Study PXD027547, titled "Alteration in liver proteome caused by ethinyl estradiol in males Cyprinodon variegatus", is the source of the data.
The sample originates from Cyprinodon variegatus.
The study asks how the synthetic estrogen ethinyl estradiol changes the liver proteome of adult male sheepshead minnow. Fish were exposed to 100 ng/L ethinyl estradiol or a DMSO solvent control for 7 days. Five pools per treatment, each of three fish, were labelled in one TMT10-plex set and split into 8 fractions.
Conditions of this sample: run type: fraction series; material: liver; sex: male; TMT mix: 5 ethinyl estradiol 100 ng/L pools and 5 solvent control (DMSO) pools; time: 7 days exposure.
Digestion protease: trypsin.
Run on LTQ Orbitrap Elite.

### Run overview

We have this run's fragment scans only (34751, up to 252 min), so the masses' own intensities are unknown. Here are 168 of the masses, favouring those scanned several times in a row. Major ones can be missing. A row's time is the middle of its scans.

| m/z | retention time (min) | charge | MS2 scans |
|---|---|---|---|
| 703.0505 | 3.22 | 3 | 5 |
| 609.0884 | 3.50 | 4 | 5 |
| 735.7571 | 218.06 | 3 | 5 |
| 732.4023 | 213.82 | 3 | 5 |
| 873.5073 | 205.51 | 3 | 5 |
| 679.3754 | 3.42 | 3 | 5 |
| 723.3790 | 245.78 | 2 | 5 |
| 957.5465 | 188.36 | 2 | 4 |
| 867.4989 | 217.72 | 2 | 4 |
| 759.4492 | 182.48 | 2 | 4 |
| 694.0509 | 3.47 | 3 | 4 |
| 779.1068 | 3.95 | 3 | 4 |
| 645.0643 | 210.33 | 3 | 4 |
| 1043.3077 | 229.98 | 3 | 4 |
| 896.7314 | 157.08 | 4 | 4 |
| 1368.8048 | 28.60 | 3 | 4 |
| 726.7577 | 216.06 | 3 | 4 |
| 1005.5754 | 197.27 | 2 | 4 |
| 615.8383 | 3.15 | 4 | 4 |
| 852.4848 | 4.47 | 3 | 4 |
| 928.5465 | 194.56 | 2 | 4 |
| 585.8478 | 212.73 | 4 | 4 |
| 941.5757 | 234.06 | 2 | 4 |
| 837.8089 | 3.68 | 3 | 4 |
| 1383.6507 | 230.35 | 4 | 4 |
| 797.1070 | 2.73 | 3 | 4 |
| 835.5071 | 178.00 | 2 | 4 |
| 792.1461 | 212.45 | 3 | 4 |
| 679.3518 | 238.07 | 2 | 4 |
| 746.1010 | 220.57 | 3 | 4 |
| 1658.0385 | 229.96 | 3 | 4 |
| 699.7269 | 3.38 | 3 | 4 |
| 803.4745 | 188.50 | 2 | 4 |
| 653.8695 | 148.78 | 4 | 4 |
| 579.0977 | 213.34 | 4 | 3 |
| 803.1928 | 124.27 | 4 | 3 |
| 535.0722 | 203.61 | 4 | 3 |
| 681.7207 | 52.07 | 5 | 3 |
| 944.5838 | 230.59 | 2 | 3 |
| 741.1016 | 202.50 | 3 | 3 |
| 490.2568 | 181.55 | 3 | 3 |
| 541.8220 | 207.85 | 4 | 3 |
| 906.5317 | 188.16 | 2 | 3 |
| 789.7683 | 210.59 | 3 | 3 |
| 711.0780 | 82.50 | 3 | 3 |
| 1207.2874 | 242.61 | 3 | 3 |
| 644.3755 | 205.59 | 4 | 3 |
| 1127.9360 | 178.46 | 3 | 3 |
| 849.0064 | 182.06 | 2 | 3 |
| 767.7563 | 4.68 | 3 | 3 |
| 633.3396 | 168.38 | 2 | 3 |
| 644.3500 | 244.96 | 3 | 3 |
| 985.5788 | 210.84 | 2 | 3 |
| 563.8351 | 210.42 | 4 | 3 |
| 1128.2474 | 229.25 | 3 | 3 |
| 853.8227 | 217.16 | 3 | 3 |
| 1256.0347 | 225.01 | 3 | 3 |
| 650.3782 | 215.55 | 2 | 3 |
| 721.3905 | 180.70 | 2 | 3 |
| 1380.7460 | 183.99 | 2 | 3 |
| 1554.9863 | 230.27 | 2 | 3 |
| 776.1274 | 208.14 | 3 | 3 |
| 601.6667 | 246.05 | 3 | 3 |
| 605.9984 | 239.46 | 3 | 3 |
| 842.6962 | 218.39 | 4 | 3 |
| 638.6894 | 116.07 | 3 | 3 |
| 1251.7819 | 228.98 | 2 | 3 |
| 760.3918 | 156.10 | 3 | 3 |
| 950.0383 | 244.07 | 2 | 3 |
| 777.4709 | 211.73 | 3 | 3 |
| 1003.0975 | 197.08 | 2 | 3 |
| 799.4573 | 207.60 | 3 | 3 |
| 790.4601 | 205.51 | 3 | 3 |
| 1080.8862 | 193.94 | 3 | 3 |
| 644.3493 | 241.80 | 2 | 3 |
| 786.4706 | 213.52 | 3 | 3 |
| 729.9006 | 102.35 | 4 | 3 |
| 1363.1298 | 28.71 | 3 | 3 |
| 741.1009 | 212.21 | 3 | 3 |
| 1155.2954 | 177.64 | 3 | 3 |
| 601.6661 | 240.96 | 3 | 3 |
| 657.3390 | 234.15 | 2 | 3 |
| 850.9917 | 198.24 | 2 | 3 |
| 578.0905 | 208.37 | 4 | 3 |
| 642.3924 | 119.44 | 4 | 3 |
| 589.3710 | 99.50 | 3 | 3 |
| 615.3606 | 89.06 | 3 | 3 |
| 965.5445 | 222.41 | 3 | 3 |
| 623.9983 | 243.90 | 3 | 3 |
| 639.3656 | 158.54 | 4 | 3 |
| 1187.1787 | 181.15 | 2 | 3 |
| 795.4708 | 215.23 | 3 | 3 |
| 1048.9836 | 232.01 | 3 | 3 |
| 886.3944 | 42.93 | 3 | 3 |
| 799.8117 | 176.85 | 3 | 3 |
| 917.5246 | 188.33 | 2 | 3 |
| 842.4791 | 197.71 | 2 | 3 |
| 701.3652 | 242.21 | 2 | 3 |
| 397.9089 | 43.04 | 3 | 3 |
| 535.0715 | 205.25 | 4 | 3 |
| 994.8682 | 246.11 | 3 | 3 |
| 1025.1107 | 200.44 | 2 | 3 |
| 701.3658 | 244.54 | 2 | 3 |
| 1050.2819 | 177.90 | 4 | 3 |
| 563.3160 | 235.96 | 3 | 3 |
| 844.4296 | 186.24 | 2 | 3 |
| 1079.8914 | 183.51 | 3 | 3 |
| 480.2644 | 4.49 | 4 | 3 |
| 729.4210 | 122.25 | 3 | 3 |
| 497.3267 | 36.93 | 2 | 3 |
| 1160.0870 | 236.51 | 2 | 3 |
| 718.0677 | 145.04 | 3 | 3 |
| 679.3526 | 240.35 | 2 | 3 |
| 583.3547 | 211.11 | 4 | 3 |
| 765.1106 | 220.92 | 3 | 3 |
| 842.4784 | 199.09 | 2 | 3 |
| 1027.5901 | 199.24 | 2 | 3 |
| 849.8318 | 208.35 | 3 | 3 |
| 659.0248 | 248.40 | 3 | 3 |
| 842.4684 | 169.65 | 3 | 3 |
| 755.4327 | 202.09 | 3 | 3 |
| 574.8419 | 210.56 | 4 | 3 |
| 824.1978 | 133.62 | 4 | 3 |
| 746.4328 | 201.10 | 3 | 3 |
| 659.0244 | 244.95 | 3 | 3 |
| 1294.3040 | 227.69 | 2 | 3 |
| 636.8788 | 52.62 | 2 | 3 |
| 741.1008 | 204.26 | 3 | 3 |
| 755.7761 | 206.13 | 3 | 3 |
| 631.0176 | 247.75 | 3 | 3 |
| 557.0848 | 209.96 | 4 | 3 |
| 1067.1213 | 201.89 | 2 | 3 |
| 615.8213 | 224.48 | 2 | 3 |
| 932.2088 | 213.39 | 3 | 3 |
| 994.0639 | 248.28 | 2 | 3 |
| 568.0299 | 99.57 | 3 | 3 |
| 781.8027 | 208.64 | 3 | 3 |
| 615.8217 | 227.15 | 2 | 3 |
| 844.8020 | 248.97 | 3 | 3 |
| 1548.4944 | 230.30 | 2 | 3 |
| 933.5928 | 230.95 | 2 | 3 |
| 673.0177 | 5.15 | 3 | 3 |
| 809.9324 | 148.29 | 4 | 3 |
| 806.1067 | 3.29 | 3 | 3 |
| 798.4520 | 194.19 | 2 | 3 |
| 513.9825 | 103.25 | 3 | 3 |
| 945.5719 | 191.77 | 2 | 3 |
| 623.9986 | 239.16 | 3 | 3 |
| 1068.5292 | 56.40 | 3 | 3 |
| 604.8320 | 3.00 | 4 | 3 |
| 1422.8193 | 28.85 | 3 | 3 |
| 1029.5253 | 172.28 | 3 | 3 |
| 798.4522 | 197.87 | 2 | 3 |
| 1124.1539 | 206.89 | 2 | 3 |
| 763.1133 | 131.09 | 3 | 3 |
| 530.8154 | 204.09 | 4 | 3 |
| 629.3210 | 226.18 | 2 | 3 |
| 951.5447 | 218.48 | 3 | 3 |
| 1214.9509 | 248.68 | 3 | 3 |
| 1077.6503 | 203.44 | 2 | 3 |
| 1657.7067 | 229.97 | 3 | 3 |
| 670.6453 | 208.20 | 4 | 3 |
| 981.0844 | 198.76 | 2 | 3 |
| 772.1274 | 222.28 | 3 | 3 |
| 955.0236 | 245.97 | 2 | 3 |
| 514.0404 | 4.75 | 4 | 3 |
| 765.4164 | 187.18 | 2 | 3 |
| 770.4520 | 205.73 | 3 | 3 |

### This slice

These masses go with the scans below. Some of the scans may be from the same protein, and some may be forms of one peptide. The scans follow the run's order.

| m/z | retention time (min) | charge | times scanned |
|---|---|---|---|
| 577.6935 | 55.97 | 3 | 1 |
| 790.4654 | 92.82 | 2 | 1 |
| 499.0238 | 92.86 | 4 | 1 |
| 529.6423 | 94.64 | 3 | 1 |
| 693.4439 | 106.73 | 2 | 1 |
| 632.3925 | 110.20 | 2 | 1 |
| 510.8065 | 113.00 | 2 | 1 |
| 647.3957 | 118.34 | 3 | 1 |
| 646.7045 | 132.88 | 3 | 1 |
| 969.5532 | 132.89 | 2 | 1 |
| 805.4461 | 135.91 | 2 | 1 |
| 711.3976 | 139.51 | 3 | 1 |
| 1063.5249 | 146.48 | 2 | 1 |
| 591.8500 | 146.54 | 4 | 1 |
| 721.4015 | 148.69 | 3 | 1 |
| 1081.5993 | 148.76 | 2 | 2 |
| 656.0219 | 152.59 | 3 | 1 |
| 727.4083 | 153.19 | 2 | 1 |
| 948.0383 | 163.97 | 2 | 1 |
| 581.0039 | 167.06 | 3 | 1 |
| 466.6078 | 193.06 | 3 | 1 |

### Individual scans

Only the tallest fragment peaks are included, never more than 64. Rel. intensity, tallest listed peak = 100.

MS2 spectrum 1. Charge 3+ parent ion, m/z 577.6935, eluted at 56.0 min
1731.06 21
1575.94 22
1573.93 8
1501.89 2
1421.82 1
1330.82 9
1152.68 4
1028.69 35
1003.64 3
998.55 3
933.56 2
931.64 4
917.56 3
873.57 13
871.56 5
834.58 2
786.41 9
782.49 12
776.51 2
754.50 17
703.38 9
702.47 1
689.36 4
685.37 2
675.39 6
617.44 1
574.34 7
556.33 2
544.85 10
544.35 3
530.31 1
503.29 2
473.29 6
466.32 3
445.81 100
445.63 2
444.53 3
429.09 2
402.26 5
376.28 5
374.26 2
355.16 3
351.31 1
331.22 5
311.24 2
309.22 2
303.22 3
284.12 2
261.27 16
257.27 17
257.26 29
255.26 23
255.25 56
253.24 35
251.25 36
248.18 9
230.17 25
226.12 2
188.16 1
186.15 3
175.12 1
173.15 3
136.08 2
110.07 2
First choice: (+229.16)-TAATEPPTK(+229.16)K(+229.16)
P(correct): 90%
Matched peaks:
mz,ion
376.28,y1
834.58,y3
931.64,y4
466.32,y4^2
1028.69,y5
331.22,b1
402.26,b2
473.29,b3
574.34,b4
703.38,b5
998.55,b8
556.33,b4-H2O
685.37,b5-H2O
303.22,a1
374.26,a2
675.39,a5
1731.06,prec
230.17,intact tag

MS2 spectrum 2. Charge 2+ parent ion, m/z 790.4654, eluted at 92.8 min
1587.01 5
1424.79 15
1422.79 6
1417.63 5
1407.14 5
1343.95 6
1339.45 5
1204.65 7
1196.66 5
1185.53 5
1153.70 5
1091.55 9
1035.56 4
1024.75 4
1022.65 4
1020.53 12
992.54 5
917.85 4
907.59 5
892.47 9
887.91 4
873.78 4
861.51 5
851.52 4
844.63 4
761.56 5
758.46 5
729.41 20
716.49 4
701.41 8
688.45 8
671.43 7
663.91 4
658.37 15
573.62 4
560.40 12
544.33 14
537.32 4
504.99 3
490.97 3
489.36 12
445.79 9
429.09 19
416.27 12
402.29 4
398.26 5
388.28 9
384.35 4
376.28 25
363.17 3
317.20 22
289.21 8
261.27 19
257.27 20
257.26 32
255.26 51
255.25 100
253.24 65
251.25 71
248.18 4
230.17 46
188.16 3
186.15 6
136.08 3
First choice: (+229.16)-SVQNAYQAIK(+229.16)
P(correct): 99%
Matched peaks:
mz,ion
376.28,y1
489.36,y2
560.40,y3
688.45,y4
851.52,y5
317.20,b1
416.27,b2
544.33,b3
658.37,b4
729.41,b5
892.47,b6
1020.53,b7
1091.55,b8
1204.65,b9
671.43,y4-NH3
398.26,b2-H2O
289.21,a1
388.28,a2
992.54,a7
363.17,int. AYQ
136.08,imm. Y
230.17,intact tag

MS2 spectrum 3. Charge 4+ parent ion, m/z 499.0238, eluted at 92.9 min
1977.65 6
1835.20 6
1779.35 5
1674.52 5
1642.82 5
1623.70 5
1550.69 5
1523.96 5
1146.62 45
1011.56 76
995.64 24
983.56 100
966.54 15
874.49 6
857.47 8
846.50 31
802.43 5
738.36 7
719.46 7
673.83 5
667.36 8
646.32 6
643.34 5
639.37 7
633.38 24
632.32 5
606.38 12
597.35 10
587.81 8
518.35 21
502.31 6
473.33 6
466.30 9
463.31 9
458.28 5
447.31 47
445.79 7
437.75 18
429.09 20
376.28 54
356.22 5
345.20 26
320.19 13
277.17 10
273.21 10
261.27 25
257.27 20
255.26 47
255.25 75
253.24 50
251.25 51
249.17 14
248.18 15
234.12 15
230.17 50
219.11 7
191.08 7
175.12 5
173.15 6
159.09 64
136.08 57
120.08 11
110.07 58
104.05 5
First choice: (+229.16)-DIRPYHYWDAAK(+229.16)
P(correct): 99%
Matched peaks:
mz,ion
376.28,y1
447.31,y2
518.35,y3
633.38,y4
345.20,b1
458.28,b2
356.22,b4^2
874.49,b5
437.75,b5^2
1011.56,b6
587.81,b7^2
738.36,b9^2
802.43,y5-NH3
597.35,b3-NH3
857.47,b5-NH3
846.50,a5
983.56,a6
110.07,imm. H
136.08,imm. Y
159.09,imm. W
230.17,intact tag

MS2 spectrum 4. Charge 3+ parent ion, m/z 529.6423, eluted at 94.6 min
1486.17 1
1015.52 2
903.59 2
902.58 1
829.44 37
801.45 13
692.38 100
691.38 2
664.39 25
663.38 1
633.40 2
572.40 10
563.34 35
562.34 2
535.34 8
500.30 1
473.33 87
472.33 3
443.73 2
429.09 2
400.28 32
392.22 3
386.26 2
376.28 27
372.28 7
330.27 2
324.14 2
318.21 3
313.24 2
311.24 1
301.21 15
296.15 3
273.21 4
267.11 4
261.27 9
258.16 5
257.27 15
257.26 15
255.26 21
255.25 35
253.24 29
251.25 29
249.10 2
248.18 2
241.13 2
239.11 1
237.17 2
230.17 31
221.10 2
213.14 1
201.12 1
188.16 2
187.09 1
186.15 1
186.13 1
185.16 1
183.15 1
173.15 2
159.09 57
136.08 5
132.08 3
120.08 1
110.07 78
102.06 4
First choice: (+229.16)-AVYEHWVPK(+229.16)
P(correct): 99%
Matched peaks:
mz,ion
376.28,y1
473.33,y2
237.17,y2^2
572.40,y3
301.21,b1
400.28,b2
563.34,b3
692.38,b4
829.44,b5
1015.52,b6
273.21,a1
372.28,a2
535.34,a3
664.39,a4
801.45,a5
239.11,int. EH-CO
249.10,int. EH-H2O
267.11,int. EH
296.15,int. HW-CO
324.14,int. HW
102.06,imm. E
110.07,imm. H
136.08,imm. Y
159.09,imm. W
230.17,intact tag

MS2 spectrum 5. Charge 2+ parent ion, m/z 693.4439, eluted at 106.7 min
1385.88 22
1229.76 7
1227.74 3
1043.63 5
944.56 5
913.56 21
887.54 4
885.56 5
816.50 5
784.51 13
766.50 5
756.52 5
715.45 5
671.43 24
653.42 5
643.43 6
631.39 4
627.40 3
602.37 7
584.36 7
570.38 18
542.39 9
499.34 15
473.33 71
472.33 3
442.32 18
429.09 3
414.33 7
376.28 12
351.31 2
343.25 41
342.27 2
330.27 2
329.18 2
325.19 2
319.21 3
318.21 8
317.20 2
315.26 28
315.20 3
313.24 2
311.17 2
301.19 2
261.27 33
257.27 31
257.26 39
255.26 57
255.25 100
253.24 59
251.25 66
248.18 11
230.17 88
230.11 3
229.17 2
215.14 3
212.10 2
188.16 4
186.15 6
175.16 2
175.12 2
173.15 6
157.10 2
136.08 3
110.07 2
First choice: (+229.16)-LVGATLEPK(+229.16)
P(correct): 99%
Matched peaks:
mz,ion
376.28,y1
473.33,y2
602.37,y3
715.45,y4
816.50,y5
887.54,y6
944.56,y7
1043.63,y8
343.25,b1
442.32,b2
499.34,b3
570.38,b4
671.43,b5
784.51,b6
913.56,b7
584.36,y3-H2O
653.42,b5-H2O
766.50,b6-H2O
315.26,a1
414.33,a2
542.39,a4
643.43,a5
756.52,a6
885.56,a7
1385.88,prec
212.10,int. GAT-H2O
230.11,int. GAT
329.18,int. VGAT
230.17,intact tag

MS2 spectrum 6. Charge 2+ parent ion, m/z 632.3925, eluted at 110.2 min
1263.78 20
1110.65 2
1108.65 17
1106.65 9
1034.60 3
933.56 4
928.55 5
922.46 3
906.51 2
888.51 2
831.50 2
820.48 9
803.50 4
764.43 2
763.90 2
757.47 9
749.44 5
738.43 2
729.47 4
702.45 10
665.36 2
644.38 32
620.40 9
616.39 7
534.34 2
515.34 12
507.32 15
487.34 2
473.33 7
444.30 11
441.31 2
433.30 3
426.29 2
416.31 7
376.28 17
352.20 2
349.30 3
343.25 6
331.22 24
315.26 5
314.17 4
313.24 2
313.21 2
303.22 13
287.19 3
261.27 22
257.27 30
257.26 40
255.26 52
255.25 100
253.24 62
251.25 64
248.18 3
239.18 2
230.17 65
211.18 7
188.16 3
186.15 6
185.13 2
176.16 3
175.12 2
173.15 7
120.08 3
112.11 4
First choice: (+229.16)-TIAEIMK(+229.16)
P(correct): 99%
Matched peaks:
mz,ion
376.28,y1
507.32,y2
620.40,y3
749.44,y4
820.48,y5
933.56,y6
331.22,b1
444.30,b2
515.34,b3
644.38,b4
757.47,b5
888.51,b6
426.29,b2-H2O
303.22,a1
416.31,a2
487.34,a3
616.39,a4
729.47,a5
1263.78,prec
314.17,int. IAE
230.17,intact tag

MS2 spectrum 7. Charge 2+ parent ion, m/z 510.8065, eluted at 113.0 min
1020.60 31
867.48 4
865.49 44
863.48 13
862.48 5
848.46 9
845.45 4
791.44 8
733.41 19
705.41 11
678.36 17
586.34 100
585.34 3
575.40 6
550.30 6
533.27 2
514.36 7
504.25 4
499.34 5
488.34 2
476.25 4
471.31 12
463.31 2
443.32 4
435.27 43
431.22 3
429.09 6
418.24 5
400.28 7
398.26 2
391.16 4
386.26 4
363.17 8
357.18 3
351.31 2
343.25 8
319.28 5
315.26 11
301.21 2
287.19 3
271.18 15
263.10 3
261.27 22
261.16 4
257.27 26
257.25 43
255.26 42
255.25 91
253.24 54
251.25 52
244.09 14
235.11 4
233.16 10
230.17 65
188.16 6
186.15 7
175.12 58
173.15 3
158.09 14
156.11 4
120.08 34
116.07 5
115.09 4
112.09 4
First choice: (+229.16)-IGADFLR
P(correct): 99%
Matched peaks:
mz,ion
175.12,y1
435.27,y3
550.30,y4
678.36,y6
343.25,b1
400.28,b2
471.31,b3
586.34,b4
733.41,b5
158.09,y1-NH3
271.18,y2-NH3
418.24,y3-NH3
533.27,y4-NH3
315.26,a1
443.32,a3
705.41,a5
1020.60,prec
244.09,int. GAD
391.16,int. GADF
112.09,imm. R-NH3
120.08,imm. F
230.17,intact tag

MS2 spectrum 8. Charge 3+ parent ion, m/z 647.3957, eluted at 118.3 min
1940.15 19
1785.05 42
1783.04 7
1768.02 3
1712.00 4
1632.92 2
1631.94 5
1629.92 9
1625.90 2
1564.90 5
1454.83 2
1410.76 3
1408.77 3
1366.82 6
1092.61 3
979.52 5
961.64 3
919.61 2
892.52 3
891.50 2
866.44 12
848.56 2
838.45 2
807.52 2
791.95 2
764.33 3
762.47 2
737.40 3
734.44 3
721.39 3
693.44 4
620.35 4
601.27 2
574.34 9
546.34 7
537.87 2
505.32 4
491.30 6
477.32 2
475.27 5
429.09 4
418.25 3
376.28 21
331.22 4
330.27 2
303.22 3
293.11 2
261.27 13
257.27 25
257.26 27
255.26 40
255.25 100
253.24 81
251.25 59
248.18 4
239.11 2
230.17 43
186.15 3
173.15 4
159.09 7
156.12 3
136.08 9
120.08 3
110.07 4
First choice: unknown

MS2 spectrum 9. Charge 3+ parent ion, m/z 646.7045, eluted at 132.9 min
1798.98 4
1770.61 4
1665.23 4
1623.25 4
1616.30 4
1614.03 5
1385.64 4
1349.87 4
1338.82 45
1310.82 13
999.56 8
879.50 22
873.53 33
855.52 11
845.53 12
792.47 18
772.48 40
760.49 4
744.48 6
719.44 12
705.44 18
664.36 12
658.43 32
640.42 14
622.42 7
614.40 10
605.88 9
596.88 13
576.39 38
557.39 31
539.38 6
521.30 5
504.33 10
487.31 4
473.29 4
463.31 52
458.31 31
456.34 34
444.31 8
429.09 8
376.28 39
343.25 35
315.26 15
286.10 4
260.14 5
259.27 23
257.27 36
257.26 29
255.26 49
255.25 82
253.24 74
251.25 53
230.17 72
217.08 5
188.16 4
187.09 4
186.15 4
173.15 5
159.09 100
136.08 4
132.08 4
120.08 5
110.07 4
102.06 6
First choice: (+229.16)-IITTNTWSSELSK(+229.16)
P(correct): 99%
Matched peaks:
mz,ion
376.28,y1
463.31,y2
576.39,y3
705.44,y4
792.47,y5
879.50,y6
343.25,b1
456.34,b2
557.39,b3
658.43,b4
772.48,b5
873.53,b6
539.38,b3-H2O
640.42,b4-H2O
855.52,b6-H2O
315.26,a1
744.48,a5
845.53,a6
217.08,int. SE
102.06,imm. E
159.09,imm. W
230.17,intact tag

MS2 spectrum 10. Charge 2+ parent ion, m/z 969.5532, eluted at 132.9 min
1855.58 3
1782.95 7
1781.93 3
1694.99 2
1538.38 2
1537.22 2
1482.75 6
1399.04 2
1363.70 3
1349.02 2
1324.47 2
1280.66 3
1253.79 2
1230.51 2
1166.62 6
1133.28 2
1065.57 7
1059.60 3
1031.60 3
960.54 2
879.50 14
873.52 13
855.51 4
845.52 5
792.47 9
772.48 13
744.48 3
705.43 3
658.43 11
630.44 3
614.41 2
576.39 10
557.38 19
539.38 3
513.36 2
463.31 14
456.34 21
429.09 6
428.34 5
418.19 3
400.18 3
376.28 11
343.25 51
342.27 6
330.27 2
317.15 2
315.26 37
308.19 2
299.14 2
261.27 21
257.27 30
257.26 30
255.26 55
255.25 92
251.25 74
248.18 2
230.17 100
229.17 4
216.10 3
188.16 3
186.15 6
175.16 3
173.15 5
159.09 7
Same neutral mass as scan 9, at another charge and at about the same time. Shared peaks include scan 9's b5, b6, y1, y2, y3, y4, y5 and y6.
First choice: (+229.16)-IITTNTWSSELSK(+229.16)
P(correct): 99%
Matched peaks:
mz,ion
376.28,y1
463.31,y2
576.39,y3
705.43,y4
792.47,y5
879.50,y6
1065.57,y7
1166.62,y8
1280.66,y9
1482.75,y11
343.25,b1
456.34,b2
557.38,b3
658.43,b4
772.48,b5
873.52,b6
1059.60,b7
1363.70,y10-H2O
539.38,b3-H2O
855.51,b6-H2O
315.26,a1
428.34,a2
630.44,a4
744.48,a5
845.52,a6
1031.60,a7
960.54,prec-H2O^2
299.14,int. TTN-H2O
317.15,int. TTN
418.19,int. TTNT
159.09,imm. W
230.17,intact tag

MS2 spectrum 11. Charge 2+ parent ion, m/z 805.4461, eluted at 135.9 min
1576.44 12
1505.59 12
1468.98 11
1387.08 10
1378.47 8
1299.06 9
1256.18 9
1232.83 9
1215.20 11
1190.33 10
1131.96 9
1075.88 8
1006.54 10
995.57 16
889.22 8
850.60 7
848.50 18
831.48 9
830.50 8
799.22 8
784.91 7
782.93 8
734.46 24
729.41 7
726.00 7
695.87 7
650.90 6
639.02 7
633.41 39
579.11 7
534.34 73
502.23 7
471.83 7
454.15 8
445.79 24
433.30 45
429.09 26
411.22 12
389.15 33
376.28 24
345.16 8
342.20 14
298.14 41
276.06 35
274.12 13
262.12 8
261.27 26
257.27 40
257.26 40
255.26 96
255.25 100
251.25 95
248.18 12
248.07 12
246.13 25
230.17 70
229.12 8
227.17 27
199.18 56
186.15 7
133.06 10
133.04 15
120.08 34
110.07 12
First choice: IIDC(+57.02)LFNTVTGK(+229.16)
P(correct): 99%
Matched peaks:
mz,ion
376.28,y1
433.30,y2
534.34,y3
633.41,y4
734.46,y5
848.50,y6
995.57,y7
227.17,b2
342.20,b3
502.23,b4
831.48,y6-NH3
199.18,a2
389.15,int. IDC(+57.02)
120.08,imm. F
133.04,imm. C(cam)
230.17,intact tag

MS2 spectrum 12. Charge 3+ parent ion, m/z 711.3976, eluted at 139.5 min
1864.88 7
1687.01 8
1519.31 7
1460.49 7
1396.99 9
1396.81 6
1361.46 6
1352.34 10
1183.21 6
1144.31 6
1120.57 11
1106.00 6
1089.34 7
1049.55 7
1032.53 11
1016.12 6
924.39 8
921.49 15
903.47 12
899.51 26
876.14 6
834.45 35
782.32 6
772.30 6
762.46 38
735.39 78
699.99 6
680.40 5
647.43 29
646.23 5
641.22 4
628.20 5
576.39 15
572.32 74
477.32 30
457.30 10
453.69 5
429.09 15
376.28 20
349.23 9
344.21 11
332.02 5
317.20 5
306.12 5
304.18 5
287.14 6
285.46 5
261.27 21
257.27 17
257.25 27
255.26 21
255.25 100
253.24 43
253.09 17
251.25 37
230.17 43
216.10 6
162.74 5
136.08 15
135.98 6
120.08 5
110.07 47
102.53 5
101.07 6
First choice: (+229.16)-NIDYVSQAIHDAVTK(+229.16)
P(correct): 99%
Matched peaks:
mz,ion
376.28,y1
477.32,y2
576.39,y3
647.43,y4
762.46,y5
899.51,y6
344.21,b1
457.30,b2
572.32,b3
735.39,b4
834.45,b5
921.49,b6
1049.55,b7
1120.57,b8
903.47,b6-H2O
216.10,int. SQ
253.09,int. HD
287.14,int. SQA
101.07,imm. Q
110.07,imm. H
136.08,imm. Y
230.17,intact tag

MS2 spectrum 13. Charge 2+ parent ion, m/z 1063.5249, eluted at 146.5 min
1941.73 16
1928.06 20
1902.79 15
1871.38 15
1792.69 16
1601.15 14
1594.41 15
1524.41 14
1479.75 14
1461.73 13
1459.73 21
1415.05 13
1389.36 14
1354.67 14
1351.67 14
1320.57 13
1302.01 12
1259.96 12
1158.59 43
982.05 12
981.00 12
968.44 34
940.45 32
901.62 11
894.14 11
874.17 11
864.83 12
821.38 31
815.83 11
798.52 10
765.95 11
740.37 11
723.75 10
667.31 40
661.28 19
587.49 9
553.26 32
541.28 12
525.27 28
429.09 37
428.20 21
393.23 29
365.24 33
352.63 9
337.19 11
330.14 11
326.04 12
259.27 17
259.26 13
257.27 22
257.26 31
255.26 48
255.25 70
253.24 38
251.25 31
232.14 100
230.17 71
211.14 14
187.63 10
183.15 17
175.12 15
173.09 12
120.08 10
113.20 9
First choice: (+229.16)-YC(+57.02)NPGFPIGC(+57.02)LVTADGR
P(correct): 90%
Matched peaks:
mz,ion
175.12,y1
232.14,y2
1158.59,y11
1459.73,y14
393.23,b1
553.26,b2
667.31,b3
821.38,b5
968.44,b6
330.14,y3-NH3
365.24,a1
525.27,a2
940.45,a6
428.20,int. PIGC(+57.02)
541.28,int. PIGC(+57.02)L
120.08,imm. F
230.17,intact tag

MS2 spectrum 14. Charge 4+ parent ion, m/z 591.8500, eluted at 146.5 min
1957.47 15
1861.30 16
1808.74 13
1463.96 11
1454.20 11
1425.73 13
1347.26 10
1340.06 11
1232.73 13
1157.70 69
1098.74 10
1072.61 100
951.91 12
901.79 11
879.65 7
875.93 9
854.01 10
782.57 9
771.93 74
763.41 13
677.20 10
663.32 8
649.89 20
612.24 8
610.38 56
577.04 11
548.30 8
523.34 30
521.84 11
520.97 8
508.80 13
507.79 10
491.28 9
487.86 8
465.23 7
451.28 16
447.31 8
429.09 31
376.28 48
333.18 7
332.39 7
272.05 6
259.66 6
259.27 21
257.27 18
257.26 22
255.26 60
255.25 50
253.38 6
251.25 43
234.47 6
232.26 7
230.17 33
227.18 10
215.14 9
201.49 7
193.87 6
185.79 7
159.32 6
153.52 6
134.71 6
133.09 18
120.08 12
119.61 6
First choice: (+229.16)-K(+229.16)AQDNGLLEDVISFK(+229.16)
P(correct): 99%
Matched peaks:
mz,ion
376.28,y1
523.34,y2
610.38,y3
451.28,b4^2
1072.61,b6
649.89,b8^2
771.93,b10^2
763.41,b10-NH3^2
120.08,imm. F
230.17,intact tag

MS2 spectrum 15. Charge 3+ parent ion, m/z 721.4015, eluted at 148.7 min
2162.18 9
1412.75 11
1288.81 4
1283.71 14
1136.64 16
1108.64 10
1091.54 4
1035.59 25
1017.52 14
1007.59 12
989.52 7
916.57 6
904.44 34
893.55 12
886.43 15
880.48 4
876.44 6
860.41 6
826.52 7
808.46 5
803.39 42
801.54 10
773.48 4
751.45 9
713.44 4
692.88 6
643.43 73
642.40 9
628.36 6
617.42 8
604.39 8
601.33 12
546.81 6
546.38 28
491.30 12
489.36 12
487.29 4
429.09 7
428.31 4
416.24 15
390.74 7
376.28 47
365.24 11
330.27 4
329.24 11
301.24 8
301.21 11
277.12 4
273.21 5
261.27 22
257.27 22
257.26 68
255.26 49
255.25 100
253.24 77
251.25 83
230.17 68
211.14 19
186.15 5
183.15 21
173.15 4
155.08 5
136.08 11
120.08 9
First choice: (+229.16)-AWNSDTLPIYEPGLK(+229.16)
P(correct): 99%
Matched peaks:
mz,ion
376.28,y1
489.36,y2
546.38,y3
643.43,y4
301.21,b1
487.29,b2
601.33,b3
803.39,b5
904.44,b6
1017.52,b7
886.43,b6-H2O
273.21,a1
876.44,a6
989.52,a7
2162.18,prec
136.08,imm. Y
230.17,intact tag

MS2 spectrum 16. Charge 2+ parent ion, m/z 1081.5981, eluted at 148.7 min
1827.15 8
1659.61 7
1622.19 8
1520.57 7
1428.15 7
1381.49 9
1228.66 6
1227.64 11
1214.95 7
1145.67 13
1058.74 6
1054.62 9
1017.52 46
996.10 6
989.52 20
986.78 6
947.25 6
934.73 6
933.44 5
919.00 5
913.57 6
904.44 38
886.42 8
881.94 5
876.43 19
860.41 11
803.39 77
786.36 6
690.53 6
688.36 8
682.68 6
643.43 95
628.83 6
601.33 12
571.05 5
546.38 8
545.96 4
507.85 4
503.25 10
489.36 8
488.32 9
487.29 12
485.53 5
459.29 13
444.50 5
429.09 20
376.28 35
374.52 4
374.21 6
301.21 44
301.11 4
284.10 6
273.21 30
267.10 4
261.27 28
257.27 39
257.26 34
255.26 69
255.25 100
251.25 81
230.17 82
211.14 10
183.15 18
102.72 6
Same neutral mass as scan 15, at another charge and at about the same time. Shared peaks include scan 15's b3, b5, b6, b7, y1, y2, y3 and y4.
First choice: (+229.16)-AWNSDTLPIYEPGLK(+229.16)
P(correct): 99%
Matched peaks:
mz,ion
376.28,y1
489.36,y2
546.38,y3
643.43,y4
1145.67,y8
301.21,b1
487.29,b2
601.33,b3
688.36,b4
803.39,b5
904.44,b6
1017.52,b7
786.36,b5-NH3
886.42,b6-H2O
273.21,a1
459.29,a2
989.52,a7
374.21,int. PIY
503.25,int. PIYE
230.17,intact tag

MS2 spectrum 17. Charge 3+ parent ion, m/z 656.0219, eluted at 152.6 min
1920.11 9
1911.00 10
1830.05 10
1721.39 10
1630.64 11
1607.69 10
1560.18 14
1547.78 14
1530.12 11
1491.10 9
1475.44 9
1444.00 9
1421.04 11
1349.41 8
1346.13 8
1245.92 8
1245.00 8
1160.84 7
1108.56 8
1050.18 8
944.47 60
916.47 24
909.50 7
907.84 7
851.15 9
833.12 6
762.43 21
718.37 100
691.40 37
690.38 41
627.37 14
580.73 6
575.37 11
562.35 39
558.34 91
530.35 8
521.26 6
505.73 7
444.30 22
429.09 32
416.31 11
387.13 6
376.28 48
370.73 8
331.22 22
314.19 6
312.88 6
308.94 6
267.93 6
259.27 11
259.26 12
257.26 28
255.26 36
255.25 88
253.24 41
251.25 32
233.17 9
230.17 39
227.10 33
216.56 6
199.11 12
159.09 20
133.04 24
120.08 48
First choice: (+229.16)-TLNC(+57.02)PELFAEWK(+229.16)
P(correct): 99%
Matched peaks:
mz,ion
376.28,y1
562.35,y2
691.40,y3
762.43,y4
909.50,y5
331.22,b1
444.30,b2
558.34,b3
718.37,b4
944.47,b6
416.31,a2
530.35,a3
690.38,a4
916.47,a6
199.11,int. PE-CO
227.10,int. PE
387.13,int. C(+57.02)PE
120.08,imm. F
133.04,imm. C(cam)
159.09,imm. W
230.17,intact tag

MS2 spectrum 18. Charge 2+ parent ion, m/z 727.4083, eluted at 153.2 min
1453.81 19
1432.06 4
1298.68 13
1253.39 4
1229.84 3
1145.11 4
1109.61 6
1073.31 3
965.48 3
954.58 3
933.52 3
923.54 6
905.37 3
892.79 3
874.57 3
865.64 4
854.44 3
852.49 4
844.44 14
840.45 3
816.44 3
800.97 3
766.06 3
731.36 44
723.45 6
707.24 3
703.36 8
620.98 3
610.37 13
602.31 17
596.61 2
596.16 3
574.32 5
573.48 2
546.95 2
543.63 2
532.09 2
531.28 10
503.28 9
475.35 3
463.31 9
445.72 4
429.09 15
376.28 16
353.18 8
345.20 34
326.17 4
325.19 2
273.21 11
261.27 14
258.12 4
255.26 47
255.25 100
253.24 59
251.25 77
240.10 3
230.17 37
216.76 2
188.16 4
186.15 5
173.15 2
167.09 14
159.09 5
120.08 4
First choice: (+229.16)-DWAEIFSK(+229.16)
P(correct): 99%
Matched peaks:
mz,ion
376.28,y1
463.31,y2
610.37,y3
723.45,y4
852.49,y5
923.54,y6
1109.61,y7
345.20,b1
531.28,b2
602.31,b3
731.36,b4
844.44,b5
503.28,a2
574.32,a3
703.36,a4
816.44,a5
1453.81,prec
120.08,imm. F
159.09,imm. W
230.17,intact tag

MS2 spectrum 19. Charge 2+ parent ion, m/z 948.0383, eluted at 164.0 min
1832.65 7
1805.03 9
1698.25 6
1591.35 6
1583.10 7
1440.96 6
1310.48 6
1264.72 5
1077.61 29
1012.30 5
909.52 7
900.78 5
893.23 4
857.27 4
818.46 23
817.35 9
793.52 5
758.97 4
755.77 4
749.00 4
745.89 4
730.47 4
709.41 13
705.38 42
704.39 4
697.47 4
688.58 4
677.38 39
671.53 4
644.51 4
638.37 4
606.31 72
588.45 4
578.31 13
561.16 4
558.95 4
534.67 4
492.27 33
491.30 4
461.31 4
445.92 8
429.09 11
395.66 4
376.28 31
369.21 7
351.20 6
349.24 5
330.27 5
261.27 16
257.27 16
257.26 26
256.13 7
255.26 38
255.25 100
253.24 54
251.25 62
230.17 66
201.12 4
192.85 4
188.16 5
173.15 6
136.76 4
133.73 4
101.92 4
First choice: (+229.16)-FDNVLPASLAFDK(+229.16)
P(correct): 99%
Matched peaks:
mz,ion
376.28,y1
491.30,y2
638.37,y3
709.41,y4
909.52,y6
1077.61,y8
492.27,b2
606.31,b3
705.38,b4
818.46,b5
349.24,a1
578.31,a3
677.38,a4
256.13,int. PAS
369.21,int. LPAS
230.17,intact tag

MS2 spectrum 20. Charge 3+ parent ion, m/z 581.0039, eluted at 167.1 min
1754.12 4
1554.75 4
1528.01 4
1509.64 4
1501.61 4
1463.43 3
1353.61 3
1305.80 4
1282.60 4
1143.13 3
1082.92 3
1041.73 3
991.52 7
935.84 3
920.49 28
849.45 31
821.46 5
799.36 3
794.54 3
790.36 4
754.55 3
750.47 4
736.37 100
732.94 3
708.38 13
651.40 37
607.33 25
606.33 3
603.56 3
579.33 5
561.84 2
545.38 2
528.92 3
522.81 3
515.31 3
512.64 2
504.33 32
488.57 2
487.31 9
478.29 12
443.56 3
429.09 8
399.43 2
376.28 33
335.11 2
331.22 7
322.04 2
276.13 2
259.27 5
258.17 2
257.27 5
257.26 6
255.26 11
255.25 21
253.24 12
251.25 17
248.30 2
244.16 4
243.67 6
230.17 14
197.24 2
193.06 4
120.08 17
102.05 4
First choice: (+229.16)-TFEEIAAVFQK(+229.16)
P(correct): 99%
Matched peaks:
mz,ion
376.28,y1
504.33,y2
651.40,y3
750.47,y4
331.22,b1
478.29,b2
607.33,b3
736.37,b4
849.45,b5
920.49,b6
991.52,b7
487.31,y2-NH3
244.16,y2-NH3^2
579.33,a3
708.38,a4
821.46,a5
276.13,int. FQ
102.05,imm. E
120.08,imm. F
230.17,intact tag

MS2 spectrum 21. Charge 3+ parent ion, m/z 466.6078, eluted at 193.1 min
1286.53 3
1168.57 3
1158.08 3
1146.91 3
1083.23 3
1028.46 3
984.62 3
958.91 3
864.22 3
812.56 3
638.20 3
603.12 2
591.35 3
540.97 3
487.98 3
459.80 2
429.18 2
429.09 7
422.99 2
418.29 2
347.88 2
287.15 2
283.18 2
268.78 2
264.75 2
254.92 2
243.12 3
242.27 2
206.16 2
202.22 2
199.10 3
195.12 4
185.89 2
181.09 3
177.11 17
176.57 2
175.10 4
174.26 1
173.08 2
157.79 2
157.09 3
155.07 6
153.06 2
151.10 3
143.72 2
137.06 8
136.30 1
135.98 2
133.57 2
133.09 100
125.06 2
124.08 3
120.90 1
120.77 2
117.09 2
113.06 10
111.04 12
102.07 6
First choice: unidentified

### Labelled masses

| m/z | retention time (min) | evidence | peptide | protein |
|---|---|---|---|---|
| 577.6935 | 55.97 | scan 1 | (+229.16)-TAATEPPTK(+229.16)K(+229.16) | UDP-glucose 6-dehydrogenase (A0A3Q2DVF3) |
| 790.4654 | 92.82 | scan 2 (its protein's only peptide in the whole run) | (+229.16)-SVQNAYQAIK(+229.16) | MRI1 (rests on one peptide) |
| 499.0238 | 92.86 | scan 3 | (+229.16)-DIRPYHYWDAAK(+229.16) | Aspartate aminotransferase (A0A3Q2CAY0) |
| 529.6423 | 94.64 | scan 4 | (+229.16)-AVYEHWVPK(+229.16) | UDP-glucose 6-dehydrogenase (A0A3Q2DVF3) |
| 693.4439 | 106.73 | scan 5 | (+229.16)-LVGATLEPK(+229.16) | Transmembrane 9 superfamily member (A0A3Q2CNZ7) |
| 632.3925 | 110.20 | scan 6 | (+229.16)-TIAEIMK(+229.16) | Aspartate aminotransferase (A0A3Q2CAY0) |
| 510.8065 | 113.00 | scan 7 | (+229.16)-IGADFLR | Aspartate aminotransferase (A0A3Q2CAY0) |
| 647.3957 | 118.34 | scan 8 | unassigned | - |
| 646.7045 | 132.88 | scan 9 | (+229.16)-IITTNTWSSELSK(+229.16) | UDP-glucose 6-dehydrogenase (A0A3Q2DVF3) |
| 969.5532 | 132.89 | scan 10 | (+229.16)-IITTNTWSSELSK(+229.16) | UDP-glucose 6-dehydrogenase (A0A3Q2DVF3) |
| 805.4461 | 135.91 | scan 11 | IIDC(+57.02)LFNTVTGK(+229.16) | UDP-glucose 6-dehydrogenase (A0A3Q2DVF3) |
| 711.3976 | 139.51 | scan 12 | (+229.16)-NIDYVSQAIHDAVTK(+229.16) | Aspartate aminotransferase (A0A3Q2CAY0) |
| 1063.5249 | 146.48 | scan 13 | (+229.16)-YC(+57.02)NPGFPIGC(+57.02)LVTADGR | Transmembrane 9 superfamily member (A0A3Q2CNZ7) |
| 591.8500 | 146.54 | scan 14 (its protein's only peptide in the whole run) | (+229.16)-K(+229.16)AQDNGLLEDVISFK(+229.16) | Trifunctional enzyme subunit beta, mitochondrial (A0A3Q2EGP0) (rests on one peptide) |
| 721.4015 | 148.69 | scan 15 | (+229.16)-AWNSDTLPIYEPGLK(+229.16) | UDP-glucose 6-dehydrogenase (A0A3Q2DVF3) |
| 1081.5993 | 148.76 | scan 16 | (+229.16)-AWNSDTLPIYEPGLK(+229.16) | UDP-glucose 6-dehydrogenase (A0A3Q2DVF3) |
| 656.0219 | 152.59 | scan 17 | (+229.16)-TLNC(+57.02)PELFAEWK(+229.16) | Aspartate aminotransferase (A0A3Q2CAY0) |
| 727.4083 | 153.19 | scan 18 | (+229.16)-DWAEIFSK(+229.16) | Phospholipase B-like (A0A3Q2CUI0) |
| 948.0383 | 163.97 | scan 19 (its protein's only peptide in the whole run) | (+229.16)-FDNVLPASLAFDK(+229.16) | ATG7 autophagy related 7 homolog (S. cerevisiae) (A0A3Q2E3D4) (rests on one peptide) |
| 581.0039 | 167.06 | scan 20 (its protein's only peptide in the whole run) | (+229.16)-TFEEIAAVFQK(+229.16) | Solute carrier family 2 member 2 (A0A3Q2D7L1) (rests on one peptide) |
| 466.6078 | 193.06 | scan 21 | unassigned | - |

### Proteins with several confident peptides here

- Scans 1, 4, 9, 10, 11, 15 and 16: 5 peptides of UDP-glucose 6-dehydrogenase (A0A3Q2DVF3). These scans cover residues 44-58, 197-205, 208-220, 318-329 and 484-493 of its 496 residues.
- Scans 3, 6, 7, 12 and 17: 5 peptides of Aspartate aminotransferase (A0A3Q2CAY0). These scans cover residues 112-118, 152-163, 205-211, 307-318 and 394-408 of its 410 residues.
- Scans 5 and 13: 2 peptides of Transmembrane 9 superfamily member (A0A3Q2CNZ7). These scans cover residues 161-177 and 220-228 of its 670 residues.